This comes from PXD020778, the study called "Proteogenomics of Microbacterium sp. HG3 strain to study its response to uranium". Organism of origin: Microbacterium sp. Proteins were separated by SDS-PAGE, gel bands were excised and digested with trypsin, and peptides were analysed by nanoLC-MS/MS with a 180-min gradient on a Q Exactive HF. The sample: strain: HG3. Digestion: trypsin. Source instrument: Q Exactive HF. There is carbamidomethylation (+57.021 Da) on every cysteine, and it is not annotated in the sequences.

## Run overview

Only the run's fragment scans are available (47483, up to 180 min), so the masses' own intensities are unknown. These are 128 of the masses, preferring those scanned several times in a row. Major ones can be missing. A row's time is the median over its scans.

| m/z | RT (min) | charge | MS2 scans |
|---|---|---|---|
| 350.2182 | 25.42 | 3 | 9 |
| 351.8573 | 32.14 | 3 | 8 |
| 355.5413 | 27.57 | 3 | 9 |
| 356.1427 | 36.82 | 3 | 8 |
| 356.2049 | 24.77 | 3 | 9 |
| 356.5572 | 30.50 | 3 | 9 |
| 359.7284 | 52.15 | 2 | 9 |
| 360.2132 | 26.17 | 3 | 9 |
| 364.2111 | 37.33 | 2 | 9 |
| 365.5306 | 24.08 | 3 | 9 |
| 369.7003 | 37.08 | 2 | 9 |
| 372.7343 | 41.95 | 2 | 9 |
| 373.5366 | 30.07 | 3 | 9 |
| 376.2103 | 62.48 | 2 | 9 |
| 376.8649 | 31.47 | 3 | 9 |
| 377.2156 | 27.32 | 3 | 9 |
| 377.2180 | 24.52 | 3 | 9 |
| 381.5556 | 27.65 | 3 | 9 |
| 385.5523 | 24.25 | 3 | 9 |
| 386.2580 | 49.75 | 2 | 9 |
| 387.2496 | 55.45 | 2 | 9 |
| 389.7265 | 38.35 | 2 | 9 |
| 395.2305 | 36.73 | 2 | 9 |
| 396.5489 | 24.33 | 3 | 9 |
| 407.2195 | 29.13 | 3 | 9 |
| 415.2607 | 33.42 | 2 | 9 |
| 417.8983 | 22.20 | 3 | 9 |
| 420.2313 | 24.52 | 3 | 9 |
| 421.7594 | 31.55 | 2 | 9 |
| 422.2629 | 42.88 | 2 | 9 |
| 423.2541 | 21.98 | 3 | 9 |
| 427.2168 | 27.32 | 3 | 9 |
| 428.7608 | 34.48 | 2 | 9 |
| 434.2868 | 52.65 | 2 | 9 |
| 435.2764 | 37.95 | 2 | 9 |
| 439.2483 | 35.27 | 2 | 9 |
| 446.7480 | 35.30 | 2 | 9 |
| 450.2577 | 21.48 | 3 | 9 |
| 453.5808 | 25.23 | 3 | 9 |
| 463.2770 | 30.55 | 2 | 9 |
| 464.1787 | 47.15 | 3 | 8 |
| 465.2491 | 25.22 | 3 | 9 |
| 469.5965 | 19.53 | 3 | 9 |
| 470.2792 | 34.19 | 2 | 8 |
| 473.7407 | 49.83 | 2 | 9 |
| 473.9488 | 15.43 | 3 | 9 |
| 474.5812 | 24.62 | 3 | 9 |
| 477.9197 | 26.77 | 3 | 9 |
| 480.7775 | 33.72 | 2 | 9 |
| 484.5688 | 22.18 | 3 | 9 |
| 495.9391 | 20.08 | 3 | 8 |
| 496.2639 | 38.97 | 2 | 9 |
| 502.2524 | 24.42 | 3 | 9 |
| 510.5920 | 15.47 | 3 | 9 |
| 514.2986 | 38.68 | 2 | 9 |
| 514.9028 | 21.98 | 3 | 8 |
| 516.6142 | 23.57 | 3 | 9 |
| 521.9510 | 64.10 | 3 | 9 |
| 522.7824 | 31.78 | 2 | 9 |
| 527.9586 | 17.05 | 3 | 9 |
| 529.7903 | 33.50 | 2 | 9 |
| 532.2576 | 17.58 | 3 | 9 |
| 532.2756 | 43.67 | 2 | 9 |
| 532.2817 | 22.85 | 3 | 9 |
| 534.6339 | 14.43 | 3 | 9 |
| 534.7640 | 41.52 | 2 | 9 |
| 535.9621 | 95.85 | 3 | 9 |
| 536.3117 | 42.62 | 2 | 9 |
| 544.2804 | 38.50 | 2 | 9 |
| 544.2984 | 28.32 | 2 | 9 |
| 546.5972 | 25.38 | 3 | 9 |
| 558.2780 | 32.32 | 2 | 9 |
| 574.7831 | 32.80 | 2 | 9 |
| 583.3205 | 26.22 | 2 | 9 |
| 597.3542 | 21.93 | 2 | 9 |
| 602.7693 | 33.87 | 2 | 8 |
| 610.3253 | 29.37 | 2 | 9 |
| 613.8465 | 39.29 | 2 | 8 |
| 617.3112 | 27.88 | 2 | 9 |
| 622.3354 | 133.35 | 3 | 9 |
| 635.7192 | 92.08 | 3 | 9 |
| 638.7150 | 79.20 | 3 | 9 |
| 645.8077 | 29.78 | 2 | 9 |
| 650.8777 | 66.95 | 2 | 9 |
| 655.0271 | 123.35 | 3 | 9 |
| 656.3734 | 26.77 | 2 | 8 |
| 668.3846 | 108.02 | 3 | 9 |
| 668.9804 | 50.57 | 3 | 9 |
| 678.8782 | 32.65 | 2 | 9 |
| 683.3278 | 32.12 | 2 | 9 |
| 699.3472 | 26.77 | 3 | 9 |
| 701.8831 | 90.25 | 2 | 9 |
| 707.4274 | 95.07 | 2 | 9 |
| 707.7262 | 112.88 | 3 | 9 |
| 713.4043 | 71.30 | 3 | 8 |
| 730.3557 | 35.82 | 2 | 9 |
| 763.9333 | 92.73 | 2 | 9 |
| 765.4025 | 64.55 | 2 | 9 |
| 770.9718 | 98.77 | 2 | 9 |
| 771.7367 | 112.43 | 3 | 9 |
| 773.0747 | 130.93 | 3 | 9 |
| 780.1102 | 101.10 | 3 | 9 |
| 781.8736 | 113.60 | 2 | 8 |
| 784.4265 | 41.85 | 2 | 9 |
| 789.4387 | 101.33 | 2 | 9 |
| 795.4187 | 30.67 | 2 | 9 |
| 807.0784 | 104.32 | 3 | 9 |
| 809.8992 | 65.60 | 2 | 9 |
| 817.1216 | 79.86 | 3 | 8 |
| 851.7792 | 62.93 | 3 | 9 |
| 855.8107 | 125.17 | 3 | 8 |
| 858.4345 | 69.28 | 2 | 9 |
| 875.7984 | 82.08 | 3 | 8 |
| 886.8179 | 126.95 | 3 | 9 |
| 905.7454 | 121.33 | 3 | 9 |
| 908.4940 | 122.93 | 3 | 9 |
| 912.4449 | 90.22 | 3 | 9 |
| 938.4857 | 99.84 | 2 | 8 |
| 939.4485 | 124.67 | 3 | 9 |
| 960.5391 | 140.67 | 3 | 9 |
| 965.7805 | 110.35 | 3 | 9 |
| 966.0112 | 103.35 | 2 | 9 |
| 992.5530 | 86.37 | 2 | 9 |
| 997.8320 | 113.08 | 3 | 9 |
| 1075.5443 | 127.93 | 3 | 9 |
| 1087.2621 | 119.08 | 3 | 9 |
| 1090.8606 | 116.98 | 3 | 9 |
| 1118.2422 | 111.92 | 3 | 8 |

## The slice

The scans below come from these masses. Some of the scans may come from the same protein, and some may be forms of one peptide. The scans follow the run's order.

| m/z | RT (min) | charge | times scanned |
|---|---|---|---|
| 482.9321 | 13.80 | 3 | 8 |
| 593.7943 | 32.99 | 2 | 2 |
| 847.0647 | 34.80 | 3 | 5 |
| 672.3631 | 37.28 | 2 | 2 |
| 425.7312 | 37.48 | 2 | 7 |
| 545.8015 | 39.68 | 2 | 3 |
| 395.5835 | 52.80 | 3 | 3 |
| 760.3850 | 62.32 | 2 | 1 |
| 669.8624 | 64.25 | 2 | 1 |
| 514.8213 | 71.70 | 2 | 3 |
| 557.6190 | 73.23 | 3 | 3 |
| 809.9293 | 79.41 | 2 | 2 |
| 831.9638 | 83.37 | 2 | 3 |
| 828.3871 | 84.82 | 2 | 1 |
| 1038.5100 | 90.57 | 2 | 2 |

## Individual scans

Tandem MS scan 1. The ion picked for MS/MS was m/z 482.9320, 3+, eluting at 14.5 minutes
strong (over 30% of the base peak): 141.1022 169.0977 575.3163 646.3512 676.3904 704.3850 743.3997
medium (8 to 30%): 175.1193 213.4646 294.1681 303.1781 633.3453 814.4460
Annotation: 175.1193 (y1), 575.3163 (y5), 646.3512 (y6), 743.3997 (y7), 814.4460 (y8), 294.1681 (b2), 633.3453 (b5), 704.3850 (b6), 676.3904 (a6), 141.1022 (int. AP-CO), 169.0977 (int. AP)
Sequence: HREPLAPASEIAR
Probability: 99%

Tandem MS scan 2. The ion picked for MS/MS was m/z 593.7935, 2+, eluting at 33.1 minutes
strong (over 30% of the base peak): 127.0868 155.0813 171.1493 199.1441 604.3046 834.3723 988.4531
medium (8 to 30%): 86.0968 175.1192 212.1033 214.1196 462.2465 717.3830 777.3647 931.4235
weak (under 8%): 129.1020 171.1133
Annotation: 175.1192 (y1), 462.2465 (y3), 777.3647 (y6), 834.3723 (y7), 931.4235 (y8), 988.4531 (y9), 199.1441 (b2), 171.1493 (a2), 127.0868 (int. GP-CO), 155.0813 (int. GP), 212.1033 (int. GPG)
Sequence: VVGPGGEETWR
Probability: 90%

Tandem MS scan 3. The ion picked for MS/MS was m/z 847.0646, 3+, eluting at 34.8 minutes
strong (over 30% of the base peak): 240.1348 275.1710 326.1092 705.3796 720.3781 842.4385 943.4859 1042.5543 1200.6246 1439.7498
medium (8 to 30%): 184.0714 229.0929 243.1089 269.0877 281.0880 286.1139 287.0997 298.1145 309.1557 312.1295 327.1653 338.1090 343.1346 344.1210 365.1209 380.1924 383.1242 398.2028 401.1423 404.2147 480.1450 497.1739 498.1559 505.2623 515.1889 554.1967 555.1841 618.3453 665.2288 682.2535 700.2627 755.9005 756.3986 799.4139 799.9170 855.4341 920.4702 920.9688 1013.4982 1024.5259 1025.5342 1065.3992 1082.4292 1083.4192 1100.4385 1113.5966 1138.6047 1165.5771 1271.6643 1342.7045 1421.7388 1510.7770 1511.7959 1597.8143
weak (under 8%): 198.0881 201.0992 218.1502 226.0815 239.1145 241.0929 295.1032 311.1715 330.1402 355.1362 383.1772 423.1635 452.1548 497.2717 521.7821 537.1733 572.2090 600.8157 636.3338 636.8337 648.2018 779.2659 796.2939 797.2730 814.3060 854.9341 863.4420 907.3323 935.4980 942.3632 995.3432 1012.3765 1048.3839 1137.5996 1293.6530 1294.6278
Annotation: 218.1502 (y2), 275.1710 (y3), 404.2147 (y4), 505.2623 (y5), 618.3453 (y6), 705.3796 (y7), 842.4385 (y8), 943.4859 (y9), 1042.5543 (y10), 521.7821 (y10++), 1113.5966 (y11), 1200.6246 (y12), 600.8157 (y12++), 1271.6643 (y13), 636.3338 (y13++), 1342.7045 (y14), 1439.7498 (y15), 720.3781 (y15++), 1510.7770 (y16), 755.9005 (y16++), 1597.8143 (y17), 799.4139 (y17++), 863.4420 (y18++), 920.4702 (y19++), 229.0929 (b4), 344.1210 (b5), 401.1423 (b6), 515.1889 (b7), 572.2090 (b8), 700.2627 (b9), 814.3060 (b10), 942.3632 (b11), 1100.4385 (b13), 1025.5342 (y10-NH3), 1421.7388 (y15-H2O), 854.9341 (y18-NH3++), 326.1092 (b5-H2O), 497.1739 (b7-H2O), 498.1559 (b7-NH3), 554.1967 (b8-H2O), 555.1841 (b8-NH3), 682.2535 (b9-H2O), 796.2939 (b10-H2O), 797.2730 (b10-NH3), 1012.3765 (b12-NH3), 1082.4292 (b13-H2O), 1083.4192 (b13-NH3), 201.0992 (a4), 239.1145 (int. TH), 240.1348 (int. APA), 243.1089 (int. QN), 287.0997 (int. N[+0.9840]GN), 311.1715 (int. APAA), 312.1295 (int. NQS-H2O), 327.1653 (int. SAPA), 330.1402 (int. NQS), 398.2028 (int. PAASA), 497.2717 (int. PAASAV), 756.3986 (y16++ isotope), 799.9170 (y17++ isotope), 855.4341 (y18-NH3++ isotope), 920.9688 (y19++ isotope)
Sequence: GGGGN[+0.9840]GNGQNQSAPAASAVTHSITEGAK
Probability: 95%

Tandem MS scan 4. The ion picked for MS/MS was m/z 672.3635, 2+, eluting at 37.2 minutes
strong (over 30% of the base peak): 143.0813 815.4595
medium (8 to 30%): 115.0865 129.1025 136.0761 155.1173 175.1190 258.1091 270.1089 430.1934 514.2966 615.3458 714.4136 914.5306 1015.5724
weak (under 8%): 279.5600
Annotation: 175.1190 (y1), 514.2966 (y4), 615.3458 (y5), 714.4136 (y6), 815.4595 (y7), 914.5306 (y8), 1015.5724 (y9), 143.0813 (b2), 430.1934 (b5), 115.0865 (a2), 258.1091 (int. AAD)
Sequence: AAADTVTVTPIER
Probability: 99%

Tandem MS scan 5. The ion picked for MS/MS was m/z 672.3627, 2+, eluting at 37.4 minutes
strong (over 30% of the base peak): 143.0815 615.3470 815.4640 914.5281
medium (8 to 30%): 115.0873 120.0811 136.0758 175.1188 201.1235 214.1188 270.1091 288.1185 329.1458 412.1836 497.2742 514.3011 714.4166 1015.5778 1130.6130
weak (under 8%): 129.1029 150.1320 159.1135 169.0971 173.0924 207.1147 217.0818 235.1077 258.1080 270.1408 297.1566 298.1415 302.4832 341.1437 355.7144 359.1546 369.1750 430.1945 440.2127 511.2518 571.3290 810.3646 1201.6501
The same precursor as scan 4 and at about the same time. Recurring here: scan 4's b5, y1, y4, y5, y6, y7, y8 and y9.
Annotation: 175.1188 (y1), 514.3011 (y4), 615.3470 (y5), 714.4166 (y6), 815.4640 (y7), 914.5281 (y8), 1015.5778 (y9), 1130.6130 (y10), 1201.6501 (y11), 143.0815 (b2), 214.1188 (b3), 329.1458 (b4), 430.1945 (b5), 497.2742 (y4-NH3), 412.1836 (b5-H2O), 511.2518 (b6-H2O), 115.0873 (a2), 201.1235 (int. TV), 217.0818 (int. DT), 258.1080 (int. AAD), 270.1091 (int. ADT-H2O), 288.1185 (int. ADT), 359.1546 (int. AADT)
Sequence: AAADTVTVTPIER
Probability: 99%

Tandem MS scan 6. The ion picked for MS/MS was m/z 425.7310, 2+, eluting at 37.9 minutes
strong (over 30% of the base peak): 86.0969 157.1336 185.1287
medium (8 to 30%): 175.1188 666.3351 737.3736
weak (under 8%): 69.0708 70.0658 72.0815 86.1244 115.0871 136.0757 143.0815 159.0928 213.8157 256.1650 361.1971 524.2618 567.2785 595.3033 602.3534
Annotation: 175.1188 (y1), 361.1971 (y2), 524.2618 (y3), 595.3033 (y4), 666.3351 (y5), 737.3736 (y6), 185.1287 (b2), 256.1650 (b3), 157.1336 (a2), 115.0871 (int. AA-CO), 143.0815 (int. AA), 86.0969 (imm L/I), 136.0757 (imm Y), 159.0928 (imm W)
Sequence: IAAAYWR
Probability: 99%

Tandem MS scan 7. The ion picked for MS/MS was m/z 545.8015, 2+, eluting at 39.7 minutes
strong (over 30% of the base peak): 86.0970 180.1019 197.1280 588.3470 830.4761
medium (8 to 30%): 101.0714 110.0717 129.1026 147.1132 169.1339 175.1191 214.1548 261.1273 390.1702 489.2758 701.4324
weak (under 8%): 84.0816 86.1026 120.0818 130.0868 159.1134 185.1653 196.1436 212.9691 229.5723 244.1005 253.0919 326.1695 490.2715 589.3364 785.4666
Annotation: 175.1191 (y1), 489.2758 (y4), 588.3470 (y5), 701.4324 (y6), 830.4761 (y7), 261.1273 (b2), 390.1702 (b3), 197.1280 (b2-CH4SO), 326.1695 (b3-CH4SO), 86.0970 (imm L/I)
Sequence: LM[+15.9949]ELVNVTR
Probability: 99%

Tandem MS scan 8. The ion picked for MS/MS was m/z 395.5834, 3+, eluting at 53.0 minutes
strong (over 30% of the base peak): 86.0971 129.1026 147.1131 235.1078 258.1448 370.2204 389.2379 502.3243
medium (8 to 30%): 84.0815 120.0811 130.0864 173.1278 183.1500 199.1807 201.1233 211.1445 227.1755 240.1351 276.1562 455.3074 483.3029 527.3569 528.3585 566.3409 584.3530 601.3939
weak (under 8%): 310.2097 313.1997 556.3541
Annotation: 147.1131 (y1), 276.1562 (y2), 389.2379 (y3), 502.3243 (y4), 601.3939 (y5), 313.1997 (b3), 370.2204 (b4), 483.3029 (b5), 584.3530 (b6), 129.1026 (y1-H2O), 130.0864 (y1-NH3), 258.1448 (y2-H2O), 566.3409 (b6-H2O), 455.3074 (a5), 556.3541 (a6), 173.1278 (int. TV-CO), 199.1807 (int. LL-CO), 201.1233 (int. TV), 227.1755 (int. LL), 84.0815 (imm K-NH3), 86.0971 (imm L/I)
Sequence: RGVGLTVLLEK
Probability: 99%

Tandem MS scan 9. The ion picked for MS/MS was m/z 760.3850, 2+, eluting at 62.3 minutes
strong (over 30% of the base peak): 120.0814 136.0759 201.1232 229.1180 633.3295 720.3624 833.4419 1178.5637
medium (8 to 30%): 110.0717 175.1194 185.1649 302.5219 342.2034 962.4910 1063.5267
Annotation: 175.1194 (y1), 633.3295 (y7), 720.3624 (y8), 833.4419 (y9), 962.4910 (y10), 1063.5267 (y11), 1178.5637 (y12), 229.1180 (b2), 342.2034 (b3), 201.1232 (a2)
Sequence: DLIDTEISGGGSTVR
Probability: 99%

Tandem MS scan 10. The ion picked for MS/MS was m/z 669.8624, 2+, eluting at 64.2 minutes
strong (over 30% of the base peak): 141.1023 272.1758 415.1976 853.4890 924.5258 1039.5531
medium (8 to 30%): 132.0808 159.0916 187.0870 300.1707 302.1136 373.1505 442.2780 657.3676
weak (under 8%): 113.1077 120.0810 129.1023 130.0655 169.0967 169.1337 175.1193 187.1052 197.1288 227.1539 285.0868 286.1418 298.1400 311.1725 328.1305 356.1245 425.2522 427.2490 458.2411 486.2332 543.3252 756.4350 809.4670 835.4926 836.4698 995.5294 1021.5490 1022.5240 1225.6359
Annotation: 175.1193 (y1), 442.2780 (y4), 543.3252 (y5), 657.3676 (y6), 756.4350 (y7), 853.4890 (y8), 427.2490 (y8++), 924.5258 (y9), 1039.5531 (y10), 1225.6359 (y11), 300.1707 (b2), 415.1976 (b3), 486.2332 (b4), 425.2522 (y4-NH3), 836.4698 (y8-NH3), 1021.5490 (y10-H2O), 1022.5240 (y10-NH3), 272.1758 (a2), 458.2411 (a4), 141.1023 (int. AP-CO), 169.0967 (int. AP), 169.1337 (int. PV-CO), 197.1288 (int. PV), 302.1136 (int. WD), 311.1725 (int. PVN), 373.1505 (int. WDA), 159.0916 (imm W)
Sequence: LWDAPVNTPGLR
Probability: 99%

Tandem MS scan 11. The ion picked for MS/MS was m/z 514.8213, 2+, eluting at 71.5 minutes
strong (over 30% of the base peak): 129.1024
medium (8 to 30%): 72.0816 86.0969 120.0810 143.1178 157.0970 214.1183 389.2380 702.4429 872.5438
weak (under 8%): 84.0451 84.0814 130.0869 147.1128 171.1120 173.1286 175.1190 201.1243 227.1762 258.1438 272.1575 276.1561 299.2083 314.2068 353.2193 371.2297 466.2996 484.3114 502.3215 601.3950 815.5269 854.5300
Relative to scan 8, this peptide measures about 156.10 Da lighter. The peaks in common include that scan's y1, y2, y3, y4 and y5. Moved by the same mass: that scan's b3 to 157.0970 (b2 here), b4 to 214.1183 (b3 here).
Annotation: 147.1128 (y1), 276.1561 (y2), 389.2380 (y3), 502.3215 (y4), 601.3950 (y5), 702.4429 (y6), 815.5269 (y7), 872.5438 (y8), 157.0970 (b2), 214.1183 (b3), 130.0869 (y1-NH3), 258.1438 (y2-H2O), 371.2297 (y3-H2O), 484.3114 (y4-H2O), 854.5300 (y8-H2O), 129.1024 (a2), 143.1178 (int. GL-CO), 171.1120 (int. GL), 173.1286 (int. TV-CO), 201.1243 (int. TV), 227.1762 (int. LL), 314.2068 (int. LTV), 72.0816 (imm V), 84.0451 (imm E-H2O), 84.0814 (imm K-NH3), 86.0969 (imm L/I)
Sequence: GVGLTVLLEK
Probability: 99%

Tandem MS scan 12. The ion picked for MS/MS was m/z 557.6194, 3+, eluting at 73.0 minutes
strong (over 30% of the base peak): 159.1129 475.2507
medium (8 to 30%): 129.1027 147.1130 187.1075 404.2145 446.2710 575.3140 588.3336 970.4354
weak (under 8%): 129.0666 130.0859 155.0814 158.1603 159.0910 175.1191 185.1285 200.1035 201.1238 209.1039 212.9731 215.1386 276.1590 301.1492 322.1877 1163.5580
Annotation: 147.1130 (y1), 276.1590 (y2), 404.2145 (y4), 475.2507 (y5), 588.3336 (y6), 1163.5580 (y11), 187.1075 (b2), 970.4354 (b9), 129.1027 (y1-H2O), 130.0859 (y1-NH3), 159.1129 (a2), 129.0666 (int. AG), 185.1285 (int. IA), 200.1035 (int. AGA), 209.1039 (int. AH), 322.1877 (int. IAH)
Sequence: SVIAHTMDDLLAGAEK
Probability: 99%

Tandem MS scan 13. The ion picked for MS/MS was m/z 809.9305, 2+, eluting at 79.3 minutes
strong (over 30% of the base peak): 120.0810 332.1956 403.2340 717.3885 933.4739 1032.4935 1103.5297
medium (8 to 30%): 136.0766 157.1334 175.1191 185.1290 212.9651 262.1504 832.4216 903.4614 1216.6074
Annotation: 175.1191 (y1), 262.1504 (y2), 717.3885 (y7), 832.4216 (y8), 903.4614 (y9), 1032.4935 (y10), 1103.5297 (y11), 1216.6074 (y12), 185.1290 (b2), 332.1956 (b3), 403.2340 (b4), 157.1334 (a2), 120.0810 (imm F)
Sequence: ALFALAEADTGPSLSR
Probability: 90%

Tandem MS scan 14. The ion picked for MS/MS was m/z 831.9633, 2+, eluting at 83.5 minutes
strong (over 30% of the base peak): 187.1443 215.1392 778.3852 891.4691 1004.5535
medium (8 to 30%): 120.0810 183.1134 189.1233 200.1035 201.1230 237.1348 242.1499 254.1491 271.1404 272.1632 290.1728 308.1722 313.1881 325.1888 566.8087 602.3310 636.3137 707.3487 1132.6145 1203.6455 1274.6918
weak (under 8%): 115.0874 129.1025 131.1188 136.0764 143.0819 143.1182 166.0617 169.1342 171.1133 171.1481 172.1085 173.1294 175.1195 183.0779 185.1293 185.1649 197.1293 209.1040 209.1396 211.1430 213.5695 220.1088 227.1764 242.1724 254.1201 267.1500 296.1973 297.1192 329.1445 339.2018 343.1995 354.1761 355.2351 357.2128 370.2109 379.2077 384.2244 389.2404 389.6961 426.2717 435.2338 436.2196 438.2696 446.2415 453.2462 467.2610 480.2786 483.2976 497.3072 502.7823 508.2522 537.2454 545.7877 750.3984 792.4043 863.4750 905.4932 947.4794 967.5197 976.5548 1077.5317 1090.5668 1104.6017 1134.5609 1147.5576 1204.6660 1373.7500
Annotation: 189.1233 (y2), 290.1728 (y3), 389.2404 (y4), 237.1348 (b2), 308.1722 (b3), 379.2077 (b4), 508.2522 (b5), 636.3137 (b6), 707.3487 (b7), 778.3852 (b8), 389.6961 (b8++), 891.4691 (b9), 446.2415 (b9++), 1004.5535 (b10), 502.7823 (b10++), 1132.6145 (b11), 566.8087 (b11++), 1203.6455 (b12), 602.3310 (b12++), 1274.6918 (b13), 1373.7500 (b14), 171.1133 (y2-H2O), 272.1632 (y3-H2O), 209.1396 (a2), 863.4750 (a9), 976.5548 (a10), 115.0874 (int. AA-CO), 143.0819 (int. AA), 172.1085 (int. QA-CO), 173.1294 (int. VT-CO), 183.1134 (int. VT-H2O), 185.1293 (int. AL), 187.1443 (int. TL-CO), 197.1293 (int. TL-H2O), 200.1035 (int. QA), 201.1230 (int. VT), 209.1040 (int. HA), 215.1392 (int. TL), 227.1764 (int. LI), 242.1499 (int. IQ), 271.1404 (int. QAA), 313.1881 (int. IQA), 329.1445 (int. AEQ), 343.1995 (int. AAVT), 355.2351 (int. LIQ), 370.2109 (int. QAAV), 384.2244 (int. QAAL), 426.2717 (int. ALIQ)
Sequence: VHAAEQAALIQAAVTLG
Probability: 99%

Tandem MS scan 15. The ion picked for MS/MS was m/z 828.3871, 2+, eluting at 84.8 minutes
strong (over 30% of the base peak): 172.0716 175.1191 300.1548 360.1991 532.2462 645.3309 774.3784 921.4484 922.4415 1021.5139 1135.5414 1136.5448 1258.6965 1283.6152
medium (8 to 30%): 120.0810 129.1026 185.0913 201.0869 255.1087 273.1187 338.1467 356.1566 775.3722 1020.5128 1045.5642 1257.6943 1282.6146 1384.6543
Annotation: 175.1191 (y1), 360.1991 (y3), 532.2462 (y5), 645.3309 (y6), 774.3784 (y7), 921.4484 (y8), 1020.5128 (y9), 1135.5414 (y10), 1282.6146 (y11), 172.0716 (b2), 273.1187 (b3), 255.1087 (b3-H2O), 356.1566 (b4-H2O), 300.1548 (int. ELG), 120.0810 (imm F)
Sequence: GNTTFDVFELGDQGR
Probability: 99%

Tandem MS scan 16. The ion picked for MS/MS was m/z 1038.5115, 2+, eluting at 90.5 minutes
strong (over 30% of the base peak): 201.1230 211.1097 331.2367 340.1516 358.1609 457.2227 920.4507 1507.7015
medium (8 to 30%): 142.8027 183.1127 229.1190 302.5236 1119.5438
Annotation: 331.2367 (y3), 920.4507 (y9), 1119.5438 (y11), 229.1190 (b2), 358.1609 (b3), 457.2227 (b4), 211.1097 (b2-H2O), 340.1516 (b3-H2O), 201.1230 (a2)
Sequence: EVEVLNCLAQGMSNAEIAK
Probability: 90%

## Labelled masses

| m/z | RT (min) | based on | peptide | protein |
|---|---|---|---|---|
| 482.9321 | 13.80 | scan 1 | HREPLAPASEIAR | dhaK |
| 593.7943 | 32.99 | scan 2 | VVGPGGEETWR | - |
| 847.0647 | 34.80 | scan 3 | GGGGN[+0.9840]GNGQNQSAPAASAVTHSITEGAK | - |
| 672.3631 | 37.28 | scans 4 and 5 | AAADTVTVTPIER | - |
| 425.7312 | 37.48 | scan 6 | IAAAYWR | thrS |
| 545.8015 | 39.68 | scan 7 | LM[+15.9949]ELVNVTR | - |
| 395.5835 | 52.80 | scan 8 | RGVGLTVLLEK | dhaK |
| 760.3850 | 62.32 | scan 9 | DLIDTEISGGGSTVR | - |
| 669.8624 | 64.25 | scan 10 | LWDAPVNTPGLR | dhaK |
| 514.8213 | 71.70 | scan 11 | GVGLTVLLEK | dhaK |
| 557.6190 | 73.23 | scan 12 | SVIAHTMDDLLAGAEK | - |
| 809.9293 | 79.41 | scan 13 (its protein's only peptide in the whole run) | ALFALAEADTGPSLSR | Iron-containing redox enzyme family protein (A0AAJ5VA46) (rests on one peptide) |
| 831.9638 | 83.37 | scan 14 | VHAAEQAALIQAAVTLG | - |
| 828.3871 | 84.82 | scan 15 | GNTTFDVFELGDQGR | - |
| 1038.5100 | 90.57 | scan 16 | EVEVLNCLAQGMSNAEIAK | - |

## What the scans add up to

- Scans 1, 8, 10 and 11: 4 peptides of phosphoenolpyruvate--glycerone phosphotransferase (dhaK, A0AAJ6AQX5, Microbacterium maritypicum). These scans cover residues 148-158, 224-236 and 316-327 of its 330 residues.